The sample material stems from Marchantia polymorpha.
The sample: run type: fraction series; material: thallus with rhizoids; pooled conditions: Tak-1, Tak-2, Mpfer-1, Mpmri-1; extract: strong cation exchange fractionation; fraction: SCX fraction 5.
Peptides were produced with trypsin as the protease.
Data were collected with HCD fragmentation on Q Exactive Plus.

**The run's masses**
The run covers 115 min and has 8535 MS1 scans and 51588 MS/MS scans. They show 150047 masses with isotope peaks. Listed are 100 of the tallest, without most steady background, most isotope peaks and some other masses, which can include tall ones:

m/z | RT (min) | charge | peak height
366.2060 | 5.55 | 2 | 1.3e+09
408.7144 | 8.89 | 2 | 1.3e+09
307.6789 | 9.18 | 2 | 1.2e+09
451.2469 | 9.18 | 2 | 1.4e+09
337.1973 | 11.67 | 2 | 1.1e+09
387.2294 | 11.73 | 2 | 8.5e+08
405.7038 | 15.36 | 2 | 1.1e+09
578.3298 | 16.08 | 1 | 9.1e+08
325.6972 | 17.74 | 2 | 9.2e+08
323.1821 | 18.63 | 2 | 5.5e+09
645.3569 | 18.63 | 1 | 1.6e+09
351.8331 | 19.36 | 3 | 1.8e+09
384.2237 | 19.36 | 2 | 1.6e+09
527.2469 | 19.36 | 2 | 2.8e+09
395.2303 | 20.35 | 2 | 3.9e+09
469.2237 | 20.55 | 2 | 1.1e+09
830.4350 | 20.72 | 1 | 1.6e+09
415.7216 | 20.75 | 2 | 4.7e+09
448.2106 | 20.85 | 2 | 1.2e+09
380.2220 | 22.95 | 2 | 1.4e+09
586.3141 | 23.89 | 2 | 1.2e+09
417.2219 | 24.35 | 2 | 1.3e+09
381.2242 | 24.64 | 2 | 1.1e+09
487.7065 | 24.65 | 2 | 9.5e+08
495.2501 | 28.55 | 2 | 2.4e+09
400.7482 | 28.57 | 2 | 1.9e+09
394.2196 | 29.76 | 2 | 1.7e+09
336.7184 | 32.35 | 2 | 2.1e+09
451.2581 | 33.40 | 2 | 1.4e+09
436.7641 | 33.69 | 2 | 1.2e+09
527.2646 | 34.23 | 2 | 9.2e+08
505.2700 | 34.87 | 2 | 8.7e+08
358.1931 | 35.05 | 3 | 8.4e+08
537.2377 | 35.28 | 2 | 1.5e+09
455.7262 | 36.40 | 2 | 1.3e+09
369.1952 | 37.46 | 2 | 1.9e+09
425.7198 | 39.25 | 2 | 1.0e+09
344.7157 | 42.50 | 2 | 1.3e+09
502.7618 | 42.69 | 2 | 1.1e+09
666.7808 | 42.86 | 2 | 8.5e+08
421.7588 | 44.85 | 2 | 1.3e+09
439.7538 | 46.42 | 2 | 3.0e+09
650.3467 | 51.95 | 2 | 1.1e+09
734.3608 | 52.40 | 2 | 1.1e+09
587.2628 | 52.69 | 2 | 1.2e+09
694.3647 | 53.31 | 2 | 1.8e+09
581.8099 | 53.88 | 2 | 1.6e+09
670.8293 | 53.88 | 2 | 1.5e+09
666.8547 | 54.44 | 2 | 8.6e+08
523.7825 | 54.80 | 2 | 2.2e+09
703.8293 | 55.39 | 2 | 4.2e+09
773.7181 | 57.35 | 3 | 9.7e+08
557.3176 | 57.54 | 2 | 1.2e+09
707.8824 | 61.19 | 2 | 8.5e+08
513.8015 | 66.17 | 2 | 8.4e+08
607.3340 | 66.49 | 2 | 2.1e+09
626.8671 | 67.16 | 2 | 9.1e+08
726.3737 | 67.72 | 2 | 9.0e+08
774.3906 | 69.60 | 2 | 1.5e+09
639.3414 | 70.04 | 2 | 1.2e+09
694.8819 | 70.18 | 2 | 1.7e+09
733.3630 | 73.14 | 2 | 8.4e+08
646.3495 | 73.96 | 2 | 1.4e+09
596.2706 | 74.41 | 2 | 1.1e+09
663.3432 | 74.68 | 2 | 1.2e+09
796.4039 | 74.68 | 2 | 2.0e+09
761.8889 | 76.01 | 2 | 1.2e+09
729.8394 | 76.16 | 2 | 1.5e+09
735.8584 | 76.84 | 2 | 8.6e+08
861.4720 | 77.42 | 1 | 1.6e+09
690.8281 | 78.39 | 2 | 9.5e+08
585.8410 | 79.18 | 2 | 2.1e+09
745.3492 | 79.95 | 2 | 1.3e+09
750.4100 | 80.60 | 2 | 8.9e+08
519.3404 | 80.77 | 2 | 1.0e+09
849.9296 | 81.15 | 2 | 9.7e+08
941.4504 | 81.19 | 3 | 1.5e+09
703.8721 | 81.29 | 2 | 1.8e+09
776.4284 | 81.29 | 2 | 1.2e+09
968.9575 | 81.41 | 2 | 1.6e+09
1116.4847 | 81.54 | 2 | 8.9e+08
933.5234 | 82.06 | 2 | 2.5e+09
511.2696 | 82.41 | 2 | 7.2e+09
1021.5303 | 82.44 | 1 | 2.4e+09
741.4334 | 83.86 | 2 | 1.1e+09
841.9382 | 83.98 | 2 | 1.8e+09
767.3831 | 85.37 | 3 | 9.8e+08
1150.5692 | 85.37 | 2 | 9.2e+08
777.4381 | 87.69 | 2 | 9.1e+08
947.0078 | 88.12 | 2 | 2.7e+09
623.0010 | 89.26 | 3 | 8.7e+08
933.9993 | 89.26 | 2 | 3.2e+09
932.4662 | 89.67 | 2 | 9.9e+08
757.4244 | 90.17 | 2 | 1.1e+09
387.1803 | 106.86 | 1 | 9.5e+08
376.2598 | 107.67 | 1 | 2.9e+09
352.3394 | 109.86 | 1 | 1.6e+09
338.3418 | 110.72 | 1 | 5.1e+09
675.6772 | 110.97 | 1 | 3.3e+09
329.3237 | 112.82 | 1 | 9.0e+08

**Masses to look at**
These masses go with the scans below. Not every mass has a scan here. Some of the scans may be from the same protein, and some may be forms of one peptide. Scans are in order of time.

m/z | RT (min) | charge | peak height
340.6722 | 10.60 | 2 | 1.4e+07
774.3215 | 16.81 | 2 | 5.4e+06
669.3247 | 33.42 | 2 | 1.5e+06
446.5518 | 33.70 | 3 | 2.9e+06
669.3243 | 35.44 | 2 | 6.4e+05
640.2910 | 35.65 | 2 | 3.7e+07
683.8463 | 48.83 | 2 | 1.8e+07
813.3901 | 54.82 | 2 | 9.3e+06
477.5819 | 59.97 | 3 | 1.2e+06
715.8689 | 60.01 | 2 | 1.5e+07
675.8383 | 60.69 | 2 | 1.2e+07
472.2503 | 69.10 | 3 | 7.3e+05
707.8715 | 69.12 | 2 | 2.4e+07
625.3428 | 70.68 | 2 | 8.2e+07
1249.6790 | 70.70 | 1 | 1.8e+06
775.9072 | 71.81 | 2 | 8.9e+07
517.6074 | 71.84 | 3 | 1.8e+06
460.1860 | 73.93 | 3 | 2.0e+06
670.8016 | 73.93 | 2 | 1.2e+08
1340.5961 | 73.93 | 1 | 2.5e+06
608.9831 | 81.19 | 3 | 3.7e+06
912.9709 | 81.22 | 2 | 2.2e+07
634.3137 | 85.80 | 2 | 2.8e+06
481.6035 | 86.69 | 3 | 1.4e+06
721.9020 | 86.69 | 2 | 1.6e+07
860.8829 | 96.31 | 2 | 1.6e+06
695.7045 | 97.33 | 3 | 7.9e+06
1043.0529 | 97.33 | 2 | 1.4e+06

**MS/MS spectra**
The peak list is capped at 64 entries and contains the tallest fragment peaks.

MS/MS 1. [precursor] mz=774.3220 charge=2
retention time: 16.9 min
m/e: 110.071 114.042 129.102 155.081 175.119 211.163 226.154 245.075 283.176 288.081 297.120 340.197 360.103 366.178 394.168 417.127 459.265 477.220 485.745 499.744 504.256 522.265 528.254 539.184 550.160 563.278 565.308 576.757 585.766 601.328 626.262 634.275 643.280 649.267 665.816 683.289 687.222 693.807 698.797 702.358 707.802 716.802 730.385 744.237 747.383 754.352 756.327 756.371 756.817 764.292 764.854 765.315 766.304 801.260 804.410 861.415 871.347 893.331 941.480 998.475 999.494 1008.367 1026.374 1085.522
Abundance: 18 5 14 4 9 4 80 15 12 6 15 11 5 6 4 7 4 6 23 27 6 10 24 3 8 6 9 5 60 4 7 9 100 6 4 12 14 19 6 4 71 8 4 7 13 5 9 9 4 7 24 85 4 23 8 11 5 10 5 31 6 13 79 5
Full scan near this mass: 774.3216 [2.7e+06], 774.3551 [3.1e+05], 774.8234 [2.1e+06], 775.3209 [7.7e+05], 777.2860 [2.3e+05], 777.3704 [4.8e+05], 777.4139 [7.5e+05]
Interpreted peaks: 550.160 y5, 687.222 y6, 744.237 y7, 801.260 y8, 1026.374 y10, 626.262 y12(2+), 683.289 y14(2+), 297.120 b4, 394.168 b5, 522.265 b6, 747.383 b8, 804.410 b9, 861.415 b10, 998.475 b11, 499.744 b11(2+), 528.254 b12(2+), 585.766 b13(2+), 643.280 b14(2+), 707.802 b15(2+), 245.075 y2-18, 360.103 y3-18, 1008.367 y10-18, 504.256 b6-18, 576.757 b13-18(2+), 634.275 b14-18(2+), 698.797 b15-18(2+), 155.081 a2, 366.178 a5, 765.315 precursor-18(2+), 226.154 PK internal, 283.176 GPK internal, 288.081 GDD internal, 340.197 GGPK internal, 417.127 GDDE internal, 477.220 PQGGH internal, 565.308 PKPQGG internal, 110.071 imm(H)
Possible sequences:
1) [Gln->pyro-Glu]-QAGGPKPQGGHGDDED - 0.99

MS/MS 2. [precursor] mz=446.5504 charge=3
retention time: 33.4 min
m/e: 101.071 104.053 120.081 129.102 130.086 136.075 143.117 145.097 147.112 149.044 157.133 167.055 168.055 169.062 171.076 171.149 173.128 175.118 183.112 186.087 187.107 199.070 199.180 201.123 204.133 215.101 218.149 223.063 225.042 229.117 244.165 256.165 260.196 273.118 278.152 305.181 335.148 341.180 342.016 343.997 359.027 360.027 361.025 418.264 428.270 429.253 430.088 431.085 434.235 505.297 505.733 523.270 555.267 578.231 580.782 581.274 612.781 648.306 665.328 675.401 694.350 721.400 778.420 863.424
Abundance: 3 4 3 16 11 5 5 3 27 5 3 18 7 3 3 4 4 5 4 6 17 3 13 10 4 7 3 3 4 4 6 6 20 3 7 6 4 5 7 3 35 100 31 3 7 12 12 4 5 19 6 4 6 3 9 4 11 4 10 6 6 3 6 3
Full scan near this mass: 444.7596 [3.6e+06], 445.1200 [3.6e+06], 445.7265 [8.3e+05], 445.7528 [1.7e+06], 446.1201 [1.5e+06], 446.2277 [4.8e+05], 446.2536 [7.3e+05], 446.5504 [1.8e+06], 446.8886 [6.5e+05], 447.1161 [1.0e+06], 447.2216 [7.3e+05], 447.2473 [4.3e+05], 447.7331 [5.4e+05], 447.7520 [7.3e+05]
Interpreted peaks: 147.112 y1, 278.152 y2, 863.424 y7, 505.733 y8(2+), 555.267 y9(2+), 612.781 y10(2+), 229.117 b2, 129.102 y1-18, 130.086 y1-17, 523.270 y9-64(2+), 580.782 y10-64(2+), 201.123 a2, 104.053 imm(M)
Possible sequences:
1) IDVM[Oxidation]NKDEVMK - 0.90

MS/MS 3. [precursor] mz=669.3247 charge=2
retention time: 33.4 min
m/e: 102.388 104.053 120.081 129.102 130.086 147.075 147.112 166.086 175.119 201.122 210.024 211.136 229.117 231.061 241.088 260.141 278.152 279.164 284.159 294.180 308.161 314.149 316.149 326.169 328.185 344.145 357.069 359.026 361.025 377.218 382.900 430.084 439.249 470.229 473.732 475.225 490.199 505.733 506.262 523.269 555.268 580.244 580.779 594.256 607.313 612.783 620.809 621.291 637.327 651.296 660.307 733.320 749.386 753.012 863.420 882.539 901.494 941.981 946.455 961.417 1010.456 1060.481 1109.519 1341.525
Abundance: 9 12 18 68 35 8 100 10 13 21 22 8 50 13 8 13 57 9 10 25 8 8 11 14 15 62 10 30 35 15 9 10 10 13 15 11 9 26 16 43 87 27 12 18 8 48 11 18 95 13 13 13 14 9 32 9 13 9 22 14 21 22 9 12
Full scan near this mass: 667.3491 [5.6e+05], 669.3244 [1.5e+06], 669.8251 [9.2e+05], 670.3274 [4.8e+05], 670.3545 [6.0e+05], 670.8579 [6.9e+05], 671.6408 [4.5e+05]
Same neutral mass as scan 2, in a different charge state and at about the same time. The peaks in common include scan 2's b2, y1, y2, y7, y8(2+), y9(2+) and y10(2+).
Interpreted peaks: 147.112 y1, 278.152 y2, 377.218 y3, 506.262 y4, 621.291 y5, 749.386 y6, 863.420 y7, 1010.456 y8, 505.733 y8(2+), 1109.519 y9, 555.268 y9(2+), 612.783 y10(2+), 229.117 b2, 328.185 b3, 475.225 b4, 961.417 b8, 1060.481 b9, 129.102 y1-18, 130.086 y1-17, 260.141 y2-18, 946.455 y8-64, 473.732 y8-64(2+), 523.269 y9-64(2+), 580.779 y10-64(2+), 201.122 a2, 637.327 precursor-64(2+), 660.307 precursor-18(2+), 344.145 DEV internal, 104.053 imm(M)
Possible sequences:
1) IDVM[Oxidation]NKDEVMK - 0.99

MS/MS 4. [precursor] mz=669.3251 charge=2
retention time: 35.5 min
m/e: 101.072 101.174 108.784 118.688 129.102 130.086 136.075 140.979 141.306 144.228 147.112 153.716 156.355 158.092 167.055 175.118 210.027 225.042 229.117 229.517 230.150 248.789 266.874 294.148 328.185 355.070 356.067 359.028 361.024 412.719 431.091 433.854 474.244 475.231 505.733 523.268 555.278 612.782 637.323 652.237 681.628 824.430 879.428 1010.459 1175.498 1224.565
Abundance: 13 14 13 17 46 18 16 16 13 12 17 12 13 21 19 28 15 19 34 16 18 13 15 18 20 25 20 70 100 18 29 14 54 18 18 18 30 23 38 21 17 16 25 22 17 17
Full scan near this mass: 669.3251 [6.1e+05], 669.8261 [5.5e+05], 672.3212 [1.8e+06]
Same precursor as scan 3, but 2 min later. A modification may sit on another residue here, which would move the fragments between the two sites. Shared peaks include scan 3's b2, b3, y1, y8, y8(2+), y9(2+) and y10(2+).
Interpreted peaks: 147.112 y1, 294.148 y2, 879.428 y7, 1010.459 y8, 505.733 y8(2+), 555.278 y9(2+), 1224.565 y10, 612.782 y10(2+), 229.117 b2, 328.185 b3, 129.102 y1-18, 130.086 y1-17, 230.150 y2-64, 523.268 y9-64(2+), 637.323 precursor-64(2+)
Possible sequences:
1) IDVMNKDEVM[Oxidation]K - 0.98

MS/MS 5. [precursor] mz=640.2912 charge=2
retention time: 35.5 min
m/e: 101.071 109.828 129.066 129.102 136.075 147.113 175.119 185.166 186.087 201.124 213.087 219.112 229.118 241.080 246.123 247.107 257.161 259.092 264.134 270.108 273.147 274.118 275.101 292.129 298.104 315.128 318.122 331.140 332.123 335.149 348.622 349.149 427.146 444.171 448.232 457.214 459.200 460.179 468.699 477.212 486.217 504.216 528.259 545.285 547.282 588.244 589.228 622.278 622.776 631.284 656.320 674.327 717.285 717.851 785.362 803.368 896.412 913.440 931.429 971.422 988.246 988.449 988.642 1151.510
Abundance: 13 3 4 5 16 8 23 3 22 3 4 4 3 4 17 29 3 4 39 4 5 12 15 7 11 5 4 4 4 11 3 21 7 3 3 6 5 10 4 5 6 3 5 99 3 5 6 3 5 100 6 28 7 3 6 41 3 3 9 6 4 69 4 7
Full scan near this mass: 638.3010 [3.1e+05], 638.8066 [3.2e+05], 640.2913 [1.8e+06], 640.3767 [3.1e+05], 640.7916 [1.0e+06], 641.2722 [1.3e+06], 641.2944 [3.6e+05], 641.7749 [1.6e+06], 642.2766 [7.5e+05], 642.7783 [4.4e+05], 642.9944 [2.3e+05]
Interpreted peaks: 175.119 y1, 335.149 y2, 448.232 y3, 545.285 y4, 674.327 y5, 803.368 y6, 931.429 y7, 988.449 y8, 1151.510 y9, 292.129 b2, 349.149 b3, 477.212 b4, 318.122 y2-17, 528.259 y4-17, 656.320 y5-18, 785.362 y6-18, 457.214 y7-18(2+), 971.422 y8-17, 486.217 y8-17(2+), 274.118 b2-18, 275.101 b2-17, 331.140 b3-18, 332.123 b3-17, 459.200 b4-18, 460.179 b4-17, 588.244 b5-18, 589.228 b5-17, 717.285 b6-18, 101.071 a1, 264.134 a2, 631.284 precursor-18(2+), 186.087 GQ internal, 241.080 EE-18 internal, 259.092 EE internal, 315.128 GQE internal, 444.171 GQEE internal, 136.075 imm(Y)
Possible sequences:
1) QYGQEEPLC[Carbamidomethyl]R - 0.99

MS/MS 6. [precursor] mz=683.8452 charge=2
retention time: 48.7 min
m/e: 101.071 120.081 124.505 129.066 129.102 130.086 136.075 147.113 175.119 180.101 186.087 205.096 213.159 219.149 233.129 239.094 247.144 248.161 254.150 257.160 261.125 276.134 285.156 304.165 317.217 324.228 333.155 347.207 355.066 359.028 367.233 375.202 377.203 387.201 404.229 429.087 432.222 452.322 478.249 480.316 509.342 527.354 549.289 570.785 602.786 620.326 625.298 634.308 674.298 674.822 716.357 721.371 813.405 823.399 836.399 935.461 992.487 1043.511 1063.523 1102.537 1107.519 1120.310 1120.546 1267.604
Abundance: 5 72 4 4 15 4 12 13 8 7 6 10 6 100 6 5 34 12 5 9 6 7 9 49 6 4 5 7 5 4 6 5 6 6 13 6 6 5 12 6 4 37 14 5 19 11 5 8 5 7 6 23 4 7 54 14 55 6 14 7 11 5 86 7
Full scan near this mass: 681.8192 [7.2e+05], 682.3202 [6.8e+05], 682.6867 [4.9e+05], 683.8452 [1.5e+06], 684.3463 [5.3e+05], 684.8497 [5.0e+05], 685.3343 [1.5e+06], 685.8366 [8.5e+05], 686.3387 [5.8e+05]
Interpreted peaks: 147.113 y1, 248.161 y2, 377.203 y3, 478.249 y4, 549.289 y5, 620.326 y6, 721.371 y7, 836.399 y8, 935.461 y9, 992.487 y10, 1063.523 y11, 1120.546 y12, 1267.604 y13, 634.308 y13(2+), 247.144 b2, 304.165 b3, 375.202 b4, 432.222 b5, 129.102 y1-18, 130.086 y1-17, 1102.537 y12-18, 219.149 a2, 347.207 a4, 404.229 a5, 101.071 GA-28 internal, 129.066 GA internal, 186.087 GAG internal, 205.096 FG internal, 276.134 FGA internal, 285.156 GAGV internal, 333.155 FGAG internal, 120.081 imm(F)
Possible sequences:
1) VFGAGVDTAATETK - 0.99

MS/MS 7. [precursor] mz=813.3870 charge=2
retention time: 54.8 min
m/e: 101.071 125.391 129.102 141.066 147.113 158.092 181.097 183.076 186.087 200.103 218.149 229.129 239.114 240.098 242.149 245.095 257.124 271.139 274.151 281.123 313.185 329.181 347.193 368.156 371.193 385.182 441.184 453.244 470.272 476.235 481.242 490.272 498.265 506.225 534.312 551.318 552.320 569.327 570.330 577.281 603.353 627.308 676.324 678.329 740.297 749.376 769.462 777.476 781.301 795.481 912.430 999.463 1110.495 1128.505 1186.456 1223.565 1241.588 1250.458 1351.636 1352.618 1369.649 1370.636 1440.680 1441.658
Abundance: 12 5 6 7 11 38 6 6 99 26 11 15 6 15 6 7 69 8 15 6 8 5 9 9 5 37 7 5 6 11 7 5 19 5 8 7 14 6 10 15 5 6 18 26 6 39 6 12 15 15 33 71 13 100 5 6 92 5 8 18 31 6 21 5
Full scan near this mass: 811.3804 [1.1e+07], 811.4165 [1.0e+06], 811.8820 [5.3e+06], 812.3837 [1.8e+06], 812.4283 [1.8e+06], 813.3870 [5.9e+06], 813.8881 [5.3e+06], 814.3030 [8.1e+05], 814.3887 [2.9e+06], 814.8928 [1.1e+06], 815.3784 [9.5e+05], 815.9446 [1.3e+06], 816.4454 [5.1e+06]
Interpreted peaks: 147.113 y1, 218.149 y2, 347.193 y3, 476.235 y4, 577.281 y5, 678.329 y6, 912.430 y8, 999.463 y9, 1128.505 y10, 1241.588 y11, 1369.649 y12, 1440.680 y13, 186.087 b2, 257.124 b3, 385.182 b4, 498.265 b5, 627.308 b6, 129.102 y1-18, 329.181 y3-18, 1110.495 y10-18, 1351.636 y12-18, 1352.618 y12-17, 676.324 y12-18(2+), 239.114 b3-18, 240.098 b3-17, 368.156 b4-17, 481.242 b5-17, 158.092 a2, 229.129 a3, 470.272 a5, 200.103 AQ internal, 242.149 QL internal, 271.139 AAQ internal, 313.185 AQL internal, 371.193 QLE internal, 101.071 imm(Q)
Possible sequences:
1) NAAQLESYATTEEAK - 0.99

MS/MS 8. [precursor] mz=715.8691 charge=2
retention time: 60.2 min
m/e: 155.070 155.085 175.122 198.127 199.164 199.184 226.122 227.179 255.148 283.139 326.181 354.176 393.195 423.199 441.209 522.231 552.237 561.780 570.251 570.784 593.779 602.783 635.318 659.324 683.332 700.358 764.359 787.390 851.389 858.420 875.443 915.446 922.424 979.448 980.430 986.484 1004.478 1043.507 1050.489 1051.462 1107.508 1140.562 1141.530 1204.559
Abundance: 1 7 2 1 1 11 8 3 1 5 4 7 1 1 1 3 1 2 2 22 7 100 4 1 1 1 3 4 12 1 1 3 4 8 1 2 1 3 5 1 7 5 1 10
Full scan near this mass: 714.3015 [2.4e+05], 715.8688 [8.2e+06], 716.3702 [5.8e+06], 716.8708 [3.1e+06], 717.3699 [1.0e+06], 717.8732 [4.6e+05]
Interpreted peaks: 393.195 y3, 522.231 y4, 635.318 y5, 764.359 y6, 851.389 y7, 922.424 y8, 979.448 y9, 1050.489 y10, 1107.508 y11, 1204.559 y12, 602.783 y12(2+), 659.324 y13(2+), 700.358 y6-64, 787.390 y7-64, 915.446 y9-64, 986.484 y10-64, 1043.507 y11-64, 1140.562 y12-64, 570.784 y12-64(2+), 593.779 y12-18(2+), 283.139 PGAG internal, 354.176 PGAGA internal, 441.209 PGAGAS internal
Possible sequences:
1) LIPGAGASEIEM[Oxidation]AR - 0.99

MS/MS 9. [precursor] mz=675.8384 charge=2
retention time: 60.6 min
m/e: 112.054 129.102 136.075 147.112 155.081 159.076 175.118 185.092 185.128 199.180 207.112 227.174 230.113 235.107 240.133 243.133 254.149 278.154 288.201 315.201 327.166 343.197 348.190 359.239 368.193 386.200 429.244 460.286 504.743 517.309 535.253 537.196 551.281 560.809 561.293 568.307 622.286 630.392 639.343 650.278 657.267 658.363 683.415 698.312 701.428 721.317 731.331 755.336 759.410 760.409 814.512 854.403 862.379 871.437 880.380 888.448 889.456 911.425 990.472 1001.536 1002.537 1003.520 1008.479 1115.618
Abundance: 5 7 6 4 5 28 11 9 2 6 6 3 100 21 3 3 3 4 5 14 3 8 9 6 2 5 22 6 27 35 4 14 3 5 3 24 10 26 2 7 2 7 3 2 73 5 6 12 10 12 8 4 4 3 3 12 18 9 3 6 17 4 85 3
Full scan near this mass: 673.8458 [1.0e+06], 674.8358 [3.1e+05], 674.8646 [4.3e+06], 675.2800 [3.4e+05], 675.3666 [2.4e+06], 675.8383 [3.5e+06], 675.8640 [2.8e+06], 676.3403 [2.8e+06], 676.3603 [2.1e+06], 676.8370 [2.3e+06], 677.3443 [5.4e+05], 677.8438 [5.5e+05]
Interpreted peaks: 147.112 y1, 278.154 y2, 535.253 y4, 698.312 y5, 755.336 y6, 854.403 y7, 911.425 y8, 1008.479 y9, 504.743 y9(2+), 159.076 b2, 230.113 b3, 343.197 b4, 129.102 y1-18, 990.472 y9-18, 315.201 a4, 254.149 PGV internal, 136.075 imm(Y)
Possible sequences:
1) TGALPGVGYQEMK - 0.99
Likely co-fragmented peptide: YAIIETGGQQLR (2+, m/z 674.86): 175.118 y1, 235.107 b2, 288.201 y2, 348.190 b3, 658.363 y6, 759.410 y7, 888.448 y8, 1001.536 y9

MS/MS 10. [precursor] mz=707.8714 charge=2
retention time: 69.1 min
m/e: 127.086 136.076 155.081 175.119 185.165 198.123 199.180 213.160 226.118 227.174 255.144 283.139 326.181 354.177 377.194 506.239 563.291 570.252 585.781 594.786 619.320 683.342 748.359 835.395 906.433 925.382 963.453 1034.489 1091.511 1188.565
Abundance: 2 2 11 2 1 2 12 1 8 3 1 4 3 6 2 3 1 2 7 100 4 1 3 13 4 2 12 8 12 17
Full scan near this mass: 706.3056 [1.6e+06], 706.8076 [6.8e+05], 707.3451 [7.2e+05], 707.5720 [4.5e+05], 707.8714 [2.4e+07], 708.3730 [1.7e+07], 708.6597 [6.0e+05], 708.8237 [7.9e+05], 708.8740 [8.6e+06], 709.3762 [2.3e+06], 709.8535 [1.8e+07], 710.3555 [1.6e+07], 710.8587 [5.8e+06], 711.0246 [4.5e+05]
Relative to scan 8, this peptide measures about 16.00 Da lighter. Moved by the same mass: scan 8's y3 to 377.194, y4 to 506.239, y5 to 619.320, y6 to 748.359, y7 to 835.395.
Interpreted peaks: 175.119 y1, 377.194 y3, 506.239 y4, 619.320 y5, 748.359 y6, 835.395 y7, 906.433 y8, 963.453 y9, 1034.489 y10, 1091.511 y11, 1188.565 y12, 594.786 y12(2+), 227.174 b2, 585.781 y12-18(2+), 199.180 a2, 127.086 PG-28 internal, 155.081 PG internal, 226.118 PGA internal, 283.139 PGAG internal, 354.177 PGAGA internal
Possible sequences:
1) LIPGAGASEIEMAR - 0.99

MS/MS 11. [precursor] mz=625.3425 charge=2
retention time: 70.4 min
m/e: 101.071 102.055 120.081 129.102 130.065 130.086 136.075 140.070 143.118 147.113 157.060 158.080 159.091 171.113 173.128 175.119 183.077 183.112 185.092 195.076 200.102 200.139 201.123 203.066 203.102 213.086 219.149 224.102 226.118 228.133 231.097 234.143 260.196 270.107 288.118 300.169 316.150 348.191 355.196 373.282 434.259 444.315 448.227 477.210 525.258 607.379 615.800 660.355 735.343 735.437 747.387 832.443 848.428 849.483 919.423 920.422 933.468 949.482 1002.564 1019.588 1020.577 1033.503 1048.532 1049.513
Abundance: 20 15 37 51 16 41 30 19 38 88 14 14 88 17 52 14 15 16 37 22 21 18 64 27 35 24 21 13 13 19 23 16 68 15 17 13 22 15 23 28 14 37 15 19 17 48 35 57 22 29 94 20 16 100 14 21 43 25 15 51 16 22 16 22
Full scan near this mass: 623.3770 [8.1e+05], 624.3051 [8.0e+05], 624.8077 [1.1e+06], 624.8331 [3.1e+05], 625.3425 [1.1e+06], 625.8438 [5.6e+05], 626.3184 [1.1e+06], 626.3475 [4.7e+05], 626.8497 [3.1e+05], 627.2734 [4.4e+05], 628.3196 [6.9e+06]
Interpreted peaks: 147.113 y1, 260.196 y2, 373.282 y3, 444.315 y4, 607.379 y5, 735.437 y6, 849.483 y7, 1019.588 y9, 231.097 b2, 288.118 b3, 129.102 y1-18, 130.086 y1-17, 1002.564 y9-17, 213.086 b2-18, 270.107 b3-18, 102.055 a1, 203.102 a2, 348.191 YAI internal, 477.210 NQYA internal, 101.071 imm(Q), 136.075 imm(Y)
Possible sequences:
1) ETGLNQYAILK - 0.99

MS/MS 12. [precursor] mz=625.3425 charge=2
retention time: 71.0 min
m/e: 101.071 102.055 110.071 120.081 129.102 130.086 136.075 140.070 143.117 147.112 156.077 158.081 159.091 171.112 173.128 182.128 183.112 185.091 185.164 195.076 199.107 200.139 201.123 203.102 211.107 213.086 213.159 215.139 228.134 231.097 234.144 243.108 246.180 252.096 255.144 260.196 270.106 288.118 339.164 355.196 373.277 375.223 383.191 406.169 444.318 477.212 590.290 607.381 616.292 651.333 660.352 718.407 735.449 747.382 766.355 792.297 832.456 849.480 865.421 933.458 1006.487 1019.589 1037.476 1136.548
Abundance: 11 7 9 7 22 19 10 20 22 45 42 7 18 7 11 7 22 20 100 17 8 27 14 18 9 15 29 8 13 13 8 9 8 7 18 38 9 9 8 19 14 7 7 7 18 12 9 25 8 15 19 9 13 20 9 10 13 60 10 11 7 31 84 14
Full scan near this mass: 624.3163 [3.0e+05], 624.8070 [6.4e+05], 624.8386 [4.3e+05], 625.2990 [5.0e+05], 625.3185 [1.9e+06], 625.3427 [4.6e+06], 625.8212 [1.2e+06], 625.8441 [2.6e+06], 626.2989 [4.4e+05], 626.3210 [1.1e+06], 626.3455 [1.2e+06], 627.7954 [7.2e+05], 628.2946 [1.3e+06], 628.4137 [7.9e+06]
The same precursor as scan 11. Shared peaks include scan 11's b3, y1, y2, y3, y4, y5, y7 and y9.
Interpreted peaks: 147.112 y1, 260.196 y2, 373.277 y3, 444.318 y4, 607.381 y5, 849.480 y7, 1019.589 y9, 231.097 b2, 288.118 b3, 129.102 y1-18, 130.086 y1-17, 718.407 y6-17, 832.456 y7-17, 213.086 b2-18, 270.106 b3-18, 383.191 b4-18, 102.055 a1, 203.102 a2, 406.169 NQY internal, 101.071 imm(Q), 136.075 imm(Y)
Possible sequences:
1) ETGLNQYAILK - 0.99
Likely co-fragmented peptide: LVGDVDFEEVK (2+, m/z 625.32): 213.159 b2, 246.180 y2, 375.223 y3, 651.333 y5, 766.355 y6, 1037.476 y9, 1136.548 y10

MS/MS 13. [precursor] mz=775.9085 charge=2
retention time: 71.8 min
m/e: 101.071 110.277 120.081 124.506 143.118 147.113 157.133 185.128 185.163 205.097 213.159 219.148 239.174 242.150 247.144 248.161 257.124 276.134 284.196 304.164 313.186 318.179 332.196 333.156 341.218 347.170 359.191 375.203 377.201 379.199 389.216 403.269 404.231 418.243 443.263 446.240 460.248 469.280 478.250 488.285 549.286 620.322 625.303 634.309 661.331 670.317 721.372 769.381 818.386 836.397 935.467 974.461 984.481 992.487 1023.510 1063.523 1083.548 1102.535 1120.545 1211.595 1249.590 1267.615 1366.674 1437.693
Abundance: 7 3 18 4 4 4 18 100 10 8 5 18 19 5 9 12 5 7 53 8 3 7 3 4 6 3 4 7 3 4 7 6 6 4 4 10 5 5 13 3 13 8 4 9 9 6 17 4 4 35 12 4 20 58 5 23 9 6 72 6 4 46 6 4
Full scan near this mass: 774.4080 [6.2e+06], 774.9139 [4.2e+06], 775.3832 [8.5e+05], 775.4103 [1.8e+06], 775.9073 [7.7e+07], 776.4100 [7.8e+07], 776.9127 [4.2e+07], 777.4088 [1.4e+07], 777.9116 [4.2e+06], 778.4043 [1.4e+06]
Relative to scan 6, this peptide measures about 184.13 Da heavier. Shared peaks include that scan's y7, y8, y9, y10, y11, y12, y13 and y13(2+). Moved by the same mass: scan 6's b3 to 488.285 (b5 here).
Interpreted peaks: 147.113 y1, 248.161 y2, 377.201 y3, 478.250 y4, 549.286 y5, 620.322 y6, 721.372 y7, 836.397 y8, 935.467 y9, 992.487 y10, 1063.523 y11, 1120.545 y12, 1267.615 y13, 634.309 y13(2+), 1366.674 y14, 185.128 b2, 284.196 b3, 488.285 b5, 359.191 y3-18, 818.386 y8-18, 1102.535 y12-18, 625.303 y13-18(2+), 157.133 a2, 205.097 FG internal, 219.148 VF-28 internal, 247.144 VF internal, 276.134 FGA internal, 304.164 VFG internal, 318.179 AVF internal, 333.156 FGAG internal, 375.203 AVFG internal, 120.081 imm(F)
Possible sequences:
1) IAVFGAGVDTAATETK - 0.99

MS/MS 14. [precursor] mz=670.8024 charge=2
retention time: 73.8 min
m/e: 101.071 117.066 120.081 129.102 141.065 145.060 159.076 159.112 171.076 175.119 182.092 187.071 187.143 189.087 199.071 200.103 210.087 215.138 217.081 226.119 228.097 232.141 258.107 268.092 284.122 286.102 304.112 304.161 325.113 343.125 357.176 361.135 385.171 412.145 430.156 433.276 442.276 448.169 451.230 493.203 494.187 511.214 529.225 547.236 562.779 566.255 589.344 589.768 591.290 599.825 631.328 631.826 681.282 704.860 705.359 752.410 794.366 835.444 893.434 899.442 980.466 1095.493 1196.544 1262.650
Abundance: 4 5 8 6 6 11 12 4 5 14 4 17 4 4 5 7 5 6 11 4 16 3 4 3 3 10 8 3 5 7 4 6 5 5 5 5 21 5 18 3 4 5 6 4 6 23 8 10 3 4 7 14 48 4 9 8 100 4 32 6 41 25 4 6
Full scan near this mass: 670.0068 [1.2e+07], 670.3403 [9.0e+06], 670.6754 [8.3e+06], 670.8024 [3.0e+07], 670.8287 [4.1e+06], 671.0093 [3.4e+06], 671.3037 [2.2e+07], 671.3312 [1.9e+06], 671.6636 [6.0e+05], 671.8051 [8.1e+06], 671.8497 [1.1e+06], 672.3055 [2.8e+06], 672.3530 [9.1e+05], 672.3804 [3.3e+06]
Interpreted peaks: 175.119 y1, 304.161 y2, 451.230 y3, 566.255 y4, 681.282 y5, 794.366 y6, 893.434 y7, 980.466 y8, 1095.493 y9, 1196.544 y10, 145.060 b2, 361.135 b4, 448.169 b5, 547.236 b6, 589.768 y10-18(2+), 228.097 b3-18, 343.125 b4-18, 430.156 b5-18, 529.225 b6-18, 117.066 a2, 171.076 ST-18 internal, 189.087 ST internal, 199.071 TD-18 internal, 217.081 TD internal, 286.102 STD-18 internal, 304.112 STD internal, 120.081 imm(F)
Possible sequences:
1) GSTDSVLDDFER - 0.99
Likely co-fragmented peptide: TGGPQM[Oxidation]YFPLGR (2+, m/z 670.33): 159.076 b2, 232.141 y2, 442.276 y4, 589.344 y5, 752.410 y6, 899.442 y7

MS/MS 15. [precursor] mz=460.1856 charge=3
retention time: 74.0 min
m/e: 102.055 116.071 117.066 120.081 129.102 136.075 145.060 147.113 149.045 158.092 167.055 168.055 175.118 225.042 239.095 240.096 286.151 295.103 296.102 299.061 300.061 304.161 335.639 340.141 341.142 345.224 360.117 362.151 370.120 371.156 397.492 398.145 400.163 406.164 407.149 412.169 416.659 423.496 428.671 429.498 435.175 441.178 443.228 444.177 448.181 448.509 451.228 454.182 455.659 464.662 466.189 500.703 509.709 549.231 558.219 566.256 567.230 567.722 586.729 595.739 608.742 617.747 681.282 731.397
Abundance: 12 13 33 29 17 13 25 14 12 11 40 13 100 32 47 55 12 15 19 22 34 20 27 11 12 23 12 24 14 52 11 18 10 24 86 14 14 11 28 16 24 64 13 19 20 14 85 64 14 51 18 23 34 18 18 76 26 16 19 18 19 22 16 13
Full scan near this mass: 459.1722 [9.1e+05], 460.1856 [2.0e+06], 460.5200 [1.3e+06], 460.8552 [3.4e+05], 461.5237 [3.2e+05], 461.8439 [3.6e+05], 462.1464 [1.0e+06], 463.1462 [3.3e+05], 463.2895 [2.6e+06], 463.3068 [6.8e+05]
Relative to scan 14, the neutral mass is about 37.94 Da heavier. Shared peaks include scan 14's b2, y1, y2, y3 and y4.
Interpreted peaks: 175.118 y1, 304.161 y2, 451.228 y3, 566.256 y4, 360.117 y5(2+), 416.659 y6(2+), 466.189 y7(2+), 509.709 y8(2+), 617.747 y10(2+), 412.169 y10(3+), 441.178 y11(3+), 145.060 b2, 158.092 y1-17, 286.151 y2-18, 549.231 y4-17, 500.703 y8-18(2+), 558.219 y9-18(2+), 608.742 y10-18(2+), 117.066 a2, 454.182 precursor-18(3+), 102.055 imm(E), 120.081 imm(F)
Possible sequences:
1) GSTDSVLDDFER with a calcium ion in place of two protons (+37.947 Da) (unlocalised) - 0.90

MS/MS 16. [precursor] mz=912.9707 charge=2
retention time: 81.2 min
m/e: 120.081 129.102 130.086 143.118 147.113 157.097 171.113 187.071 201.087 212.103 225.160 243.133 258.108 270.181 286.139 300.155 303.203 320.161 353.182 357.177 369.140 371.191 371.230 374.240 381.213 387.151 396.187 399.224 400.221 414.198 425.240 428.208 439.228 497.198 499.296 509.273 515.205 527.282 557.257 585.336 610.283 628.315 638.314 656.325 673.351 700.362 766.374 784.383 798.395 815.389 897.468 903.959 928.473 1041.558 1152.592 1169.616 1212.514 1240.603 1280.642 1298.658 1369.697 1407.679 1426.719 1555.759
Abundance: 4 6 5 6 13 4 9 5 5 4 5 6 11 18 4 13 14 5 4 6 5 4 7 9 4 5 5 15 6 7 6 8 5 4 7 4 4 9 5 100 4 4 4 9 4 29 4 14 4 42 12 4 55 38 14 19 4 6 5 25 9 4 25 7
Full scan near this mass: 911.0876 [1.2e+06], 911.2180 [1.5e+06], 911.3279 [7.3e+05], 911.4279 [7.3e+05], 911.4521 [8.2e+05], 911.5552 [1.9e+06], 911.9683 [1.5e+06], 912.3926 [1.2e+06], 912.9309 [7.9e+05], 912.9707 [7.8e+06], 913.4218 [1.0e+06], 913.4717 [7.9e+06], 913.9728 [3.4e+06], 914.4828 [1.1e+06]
Interpreted peaks: 147.113 y1, 303.203 y3, 374.240 y4, 585.336 y6, 700.362 y7, 815.389 y8, 928.473 y9, 1041.558 y10, 1169.616 y11, 1298.658 y12, 1369.697 y13, 1426.719 y14, 1555.759 y15, 157.097 b2, 270.181 b3, 399.224 b4, 527.282 b6, 656.325 b7, 784.383 b8, 897.468 b9, 1240.603 b12, 130.086 y1-17, 1152.592 y11-17, 1280.642 y12-18, 381.213 b4-18, 509.273 b6-18, 638.314 b7-18, 766.374 b8-18, 129.102 a2, 371.230 a4, 903.959 precursor-18(2+), 143.118 GI-28 internal, 171.113 GI internal, 187.071 EG internal, 201.087 AE internal, 212.103 PN internal, 243.133 IE internal, 258.108 EQ internal, 300.155 GIE internal, 353.182 EQL-18 internal, 357.177 GIEG internal, 371.191 EQL internal, 387.151 EGAE internal, 439.228 PNAGV internal
Possible sequences:
1) VGIEGAEQLLDDPNAGVK - 0.99

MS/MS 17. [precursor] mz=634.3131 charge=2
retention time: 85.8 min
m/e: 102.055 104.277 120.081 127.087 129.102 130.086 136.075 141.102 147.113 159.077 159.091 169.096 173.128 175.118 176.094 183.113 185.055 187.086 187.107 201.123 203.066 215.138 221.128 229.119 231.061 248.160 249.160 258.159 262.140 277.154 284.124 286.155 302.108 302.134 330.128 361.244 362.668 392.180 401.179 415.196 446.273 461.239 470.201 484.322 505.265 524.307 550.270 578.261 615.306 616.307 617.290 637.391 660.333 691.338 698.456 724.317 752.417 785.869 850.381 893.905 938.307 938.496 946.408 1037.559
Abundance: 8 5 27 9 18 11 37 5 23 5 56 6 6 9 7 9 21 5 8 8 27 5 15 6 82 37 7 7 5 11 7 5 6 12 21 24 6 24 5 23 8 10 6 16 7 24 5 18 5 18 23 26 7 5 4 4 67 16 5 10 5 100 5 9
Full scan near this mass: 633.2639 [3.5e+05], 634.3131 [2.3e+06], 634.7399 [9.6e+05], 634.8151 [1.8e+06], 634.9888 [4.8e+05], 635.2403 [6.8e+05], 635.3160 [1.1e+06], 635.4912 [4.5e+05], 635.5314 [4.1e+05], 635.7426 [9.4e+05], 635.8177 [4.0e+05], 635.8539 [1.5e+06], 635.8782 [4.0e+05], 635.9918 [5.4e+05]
Interpreted peaks: 147.113 y1, 248.160 y2, 361.244 y3, 524.307 y4, 637.391 y5, 752.417 y6, 938.496 y7, 1037.559 y8, 231.061 b2, 330.128 b3, 129.102 y1-18, 130.086 y1-17, 461.239 y7-17(2+), 203.066 a2, 302.134 a3, 201.123 DL-28 internal, 215.138 IT internal, 229.119 DL internal, 249.160 LY-28 internal, 258.159 VW-28 internal, 277.154 LY internal, 286.155 VW internal, 392.180 DLY internal, 401.179 DVW internal, 415.196 WDL internal, 505.265 DLYI internal, 578.261 WDLY internal, 136.075 imm(Y), 159.091 imm(W)
Possible sequences:
1) DDVWDLYITK - 0.99

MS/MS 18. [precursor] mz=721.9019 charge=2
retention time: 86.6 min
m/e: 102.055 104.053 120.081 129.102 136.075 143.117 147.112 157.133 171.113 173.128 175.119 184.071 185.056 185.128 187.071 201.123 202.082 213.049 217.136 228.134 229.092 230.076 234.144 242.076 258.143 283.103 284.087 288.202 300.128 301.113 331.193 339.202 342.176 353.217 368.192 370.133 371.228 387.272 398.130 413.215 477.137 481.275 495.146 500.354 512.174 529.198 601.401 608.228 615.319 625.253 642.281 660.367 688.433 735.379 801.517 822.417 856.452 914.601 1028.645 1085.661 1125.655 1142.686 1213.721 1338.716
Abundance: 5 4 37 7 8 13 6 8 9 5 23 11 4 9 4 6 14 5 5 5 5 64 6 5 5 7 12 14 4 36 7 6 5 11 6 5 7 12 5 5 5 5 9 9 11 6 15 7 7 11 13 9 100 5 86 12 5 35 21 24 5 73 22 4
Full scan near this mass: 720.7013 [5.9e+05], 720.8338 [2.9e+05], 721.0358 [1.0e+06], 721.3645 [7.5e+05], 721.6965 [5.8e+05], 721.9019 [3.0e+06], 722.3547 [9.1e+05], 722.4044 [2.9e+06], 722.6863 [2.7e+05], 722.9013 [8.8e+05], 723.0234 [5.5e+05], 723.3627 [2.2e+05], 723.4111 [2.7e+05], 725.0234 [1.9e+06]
Interpreted peaks: 175.119 y1, 288.202 y2, 387.272 y3, 500.354 y4, 601.401 y5, 688.433 y6, 801.517 y7, 914.601 y8, 1028.645 y9, 1085.661 y10, 1142.686 y11, 1213.721 y12, 230.076 b2, 301.113 b3, 529.198 b6, 642.281 b7, 1125.655 y11-17, 213.049 b2-17, 283.103 b3-18, 284.087 b3-17, 398.130 b5-17, 512.174 b6-17, 625.253 b7-17, 202.082 a2, 173.128 IS-28 internal, 187.071 DA internal, 201.123 IS internal, 228.134 NL internal, 229.092 GGN internal, 300.128 AGGN internal, 342.176 GGNL internal
Possible sequences:
1) NDAGGNLISTLVLR - 0.99

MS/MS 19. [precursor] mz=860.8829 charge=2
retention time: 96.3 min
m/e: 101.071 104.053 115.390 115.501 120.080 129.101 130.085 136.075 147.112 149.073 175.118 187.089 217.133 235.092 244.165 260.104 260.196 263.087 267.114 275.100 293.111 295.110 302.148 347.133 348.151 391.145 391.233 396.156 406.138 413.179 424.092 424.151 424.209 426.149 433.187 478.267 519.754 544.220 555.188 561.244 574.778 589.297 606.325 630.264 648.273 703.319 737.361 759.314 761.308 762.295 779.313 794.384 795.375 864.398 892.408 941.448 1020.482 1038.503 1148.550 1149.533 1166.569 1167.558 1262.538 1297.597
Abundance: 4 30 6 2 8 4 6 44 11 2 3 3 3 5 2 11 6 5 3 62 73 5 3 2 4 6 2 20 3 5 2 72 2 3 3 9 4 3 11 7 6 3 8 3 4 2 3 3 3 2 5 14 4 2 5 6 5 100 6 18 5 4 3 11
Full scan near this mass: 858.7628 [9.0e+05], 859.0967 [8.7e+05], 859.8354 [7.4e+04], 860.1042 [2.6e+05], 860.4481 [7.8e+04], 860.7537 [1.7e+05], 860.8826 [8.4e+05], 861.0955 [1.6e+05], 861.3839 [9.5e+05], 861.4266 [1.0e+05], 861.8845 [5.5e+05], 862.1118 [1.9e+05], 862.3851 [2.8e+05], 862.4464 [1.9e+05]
Interpreted peaks: 147.112 y1, 260.196 y2, 391.233 y3, 478.267 y4, 606.325 y5, 737.361 y6, 794.384 y7, 941.448 y8, 1038.503 y9, 519.754 y9(2+), 1166.569 y10, 1297.597 y11, 293.111 b2, 424.151 b3, 555.188 b4, 129.101 y1-18, 130.085 y1-17, 589.297 y5-17, 1020.482 y9-18, 1148.550 y10-18, 1149.533 y10-17, 574.778 y10-18(2+), 275.100 b2-18, 406.138 b3-18, 762.295 b6-18, 396.156 a3, 235.092 MM-28 internal, 260.104 MQ internal, 263.087 MM internal, 267.114 YM-28 internal, 295.110 YM internal, 302.148 PFG internal, 347.133 MQS internal, 391.145 MMQ internal, 426.149 YMM internal, 433.187 PFGM internal, 561.244 PFGMQ internal, 648.273 PFGMQS internal, 101.071 imm(Q), 104.053 imm(M), 120.080 imm(F), 136.075 imm(Y)
Possible sequences:
1) [Acetyl]-SYMMQPFGMQSMLK - 0.99

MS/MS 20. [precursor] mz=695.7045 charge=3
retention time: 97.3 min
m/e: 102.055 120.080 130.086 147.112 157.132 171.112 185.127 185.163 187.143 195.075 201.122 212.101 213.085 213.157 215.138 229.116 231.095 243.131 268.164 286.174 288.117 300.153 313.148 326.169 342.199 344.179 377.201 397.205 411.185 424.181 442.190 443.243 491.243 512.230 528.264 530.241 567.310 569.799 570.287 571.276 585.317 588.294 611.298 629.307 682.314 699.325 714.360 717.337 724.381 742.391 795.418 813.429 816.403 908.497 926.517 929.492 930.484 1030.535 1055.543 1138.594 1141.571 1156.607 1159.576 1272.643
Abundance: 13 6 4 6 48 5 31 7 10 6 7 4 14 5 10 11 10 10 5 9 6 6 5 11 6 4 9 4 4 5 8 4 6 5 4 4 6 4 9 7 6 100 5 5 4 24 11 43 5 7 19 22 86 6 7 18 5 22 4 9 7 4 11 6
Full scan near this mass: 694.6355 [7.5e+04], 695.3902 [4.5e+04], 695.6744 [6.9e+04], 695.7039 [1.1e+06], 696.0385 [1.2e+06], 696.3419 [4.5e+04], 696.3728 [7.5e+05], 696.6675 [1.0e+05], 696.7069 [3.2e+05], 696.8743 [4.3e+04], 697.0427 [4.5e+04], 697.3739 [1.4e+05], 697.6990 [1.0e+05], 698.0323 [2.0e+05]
Interpreted peaks: 147.112 y1, 377.201 y3, 491.243 y4, 588.294 y5, 717.337 y6, 816.403 y7, 929.492 y8, 1030.535 y9, 1159.576 y10, 185.127 b2, 286.174 b3, 585.317 b6, 714.360 b7, 813.429 b8, 926.517 b9, 1156.607 b11, 130.086 y1-17, 570.287 y5-18, 699.325 y6-18, 1141.571 y10-18, 268.164 b3-18, 397.205 b4-18, 567.310 b6-18, 795.418 b8-18, 908.497 b9-18, 1138.594 b11-18, 157.132 a2, 171.112 GL internal, 185.163 VL-28 internal, 187.143 LT-28 internal, 201.122 EV-28 internal, 212.101 PN internal, 213.085 TE-18 internal, 213.157 VL internal, 215.138 LT internal, 229.116 EV internal, 231.095 TE internal, 243.131 LE internal, 288.117 TEG internal, 300.153 EGL internal, 313.148 PNT internal, 326.169 VEP internal, 342.199 LEV internal, 344.179 LTE internal, 442.190 EPNT internal, 443.243 VLET internal, 102.055 imm(E)
Possible sequences:
1) ALTEGLEVLETLVEPNTEK - 0.99

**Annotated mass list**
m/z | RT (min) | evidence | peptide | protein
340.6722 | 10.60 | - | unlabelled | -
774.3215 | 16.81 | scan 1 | [Gln->pyro-Glu]-QAGGPKPQGGHGDDED | CCT-theta (A0A176WA26)
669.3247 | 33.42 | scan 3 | IDVM[Oxidation]NKDEVMK | CCT-theta (A0A176WA26)
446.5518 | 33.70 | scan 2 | IDVM[Oxidation]NKDEVMK | CCT-theta (A0A176WA26)
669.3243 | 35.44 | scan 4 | IDVMNKDEVM[Oxidation]K | CCT-theta (A0A176WA26)
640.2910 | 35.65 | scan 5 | QYGQEEPLC[Carbamidomethyl]R | CCT-theta (A0A176WA26)
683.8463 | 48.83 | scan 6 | VFGAGVDTAATETK | CCT-theta (A0A176WA26)
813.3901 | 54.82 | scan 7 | NAAQLESYATTEEAK | CCT-theta (A0A176WA26)
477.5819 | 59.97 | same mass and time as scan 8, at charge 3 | LIPGAGASEIEM[Oxidation]AR | CCT-theta (A0A176WA26)
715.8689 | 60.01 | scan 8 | LIPGAGASEIEM[Oxidation]AR | CCT-theta (A0A176WA26)
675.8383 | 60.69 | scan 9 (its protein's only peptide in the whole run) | TGALPGVGYQEMK | Uncharacterized protein (A0A176W171) (rests on one peptide)
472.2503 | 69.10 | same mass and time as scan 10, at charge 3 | LIPGAGASEIEMAR | CCT-theta (A0A176WA26)
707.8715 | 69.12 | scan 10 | LIPGAGASEIEMAR | CCT-theta (A0A176WA26)
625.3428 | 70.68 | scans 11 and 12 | ETGLNQYAILK | CCT-theta (A0A176WA26)
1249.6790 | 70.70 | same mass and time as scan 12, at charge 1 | ETGLNQYAILK | CCT-theta (A0A176WA26)
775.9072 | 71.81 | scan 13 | IAVFGAGVDTAATETK | CCT-theta (A0A176WA26)
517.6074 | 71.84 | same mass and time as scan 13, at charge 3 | IAVFGAGVDTAATETK | CCT-theta (A0A176WA26)
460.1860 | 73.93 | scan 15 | GSTDSVLDDFER with a calcium ion in place of two protons (+37.947 Da); the site is not settled | CCT-theta (A0A176WA26)
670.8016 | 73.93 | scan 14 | GSTDSVLDDFER | CCT-theta (A0A176WA26)
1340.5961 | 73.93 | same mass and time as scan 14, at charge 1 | GSTDSVLDDFER | CCT-theta (A0A176WA26)
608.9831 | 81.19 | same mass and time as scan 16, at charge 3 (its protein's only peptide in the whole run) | VGIEGAEQLLDDPNAGVK | DSBA-like thioredoxin domain-containing protein (A0A176WS30) (rests on one peptide)
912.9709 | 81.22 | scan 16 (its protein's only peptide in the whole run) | VGIEGAEQLLDDPNAGVK | DSBA-like thioredoxin domain-containing protein (A0A176WS30) (rests on one peptide)
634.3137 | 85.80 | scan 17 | DDVWDLYITK | CCT-theta (A0A176WA26)
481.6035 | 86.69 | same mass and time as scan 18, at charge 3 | NDAGGNLISTLVLR | CCT-theta (A0A176WA26)
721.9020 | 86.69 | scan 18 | NDAGGNLISTLVLR | CCT-theta (A0A176WA26)
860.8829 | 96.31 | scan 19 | [Acetyl]-SYMMQPFGMQSMLK | CCT-theta (A0A176WA26)
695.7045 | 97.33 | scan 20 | ALTEGLEVLETLVEPNTEK | CCT-theta (A0A176WA26)
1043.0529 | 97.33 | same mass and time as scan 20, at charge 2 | ALTEGLEVLETLVEPNTEK | CCT-theta (A0A176WA26)

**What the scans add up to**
- Scans 1, 2, 3, 4, 5, 6, 7, 8, 10, 11, 12, 13, 14, 15, 17, 18, 19 and 20: 13 peptides of CCT-theta (AXG93_3893s1050, A0A176WA26). These scans cover residues 97-110, 229-258, 268-277, 336-351, 358-372, 462-487, 505-518, 527-537, 587-596 and 621-636 of its 636 residues.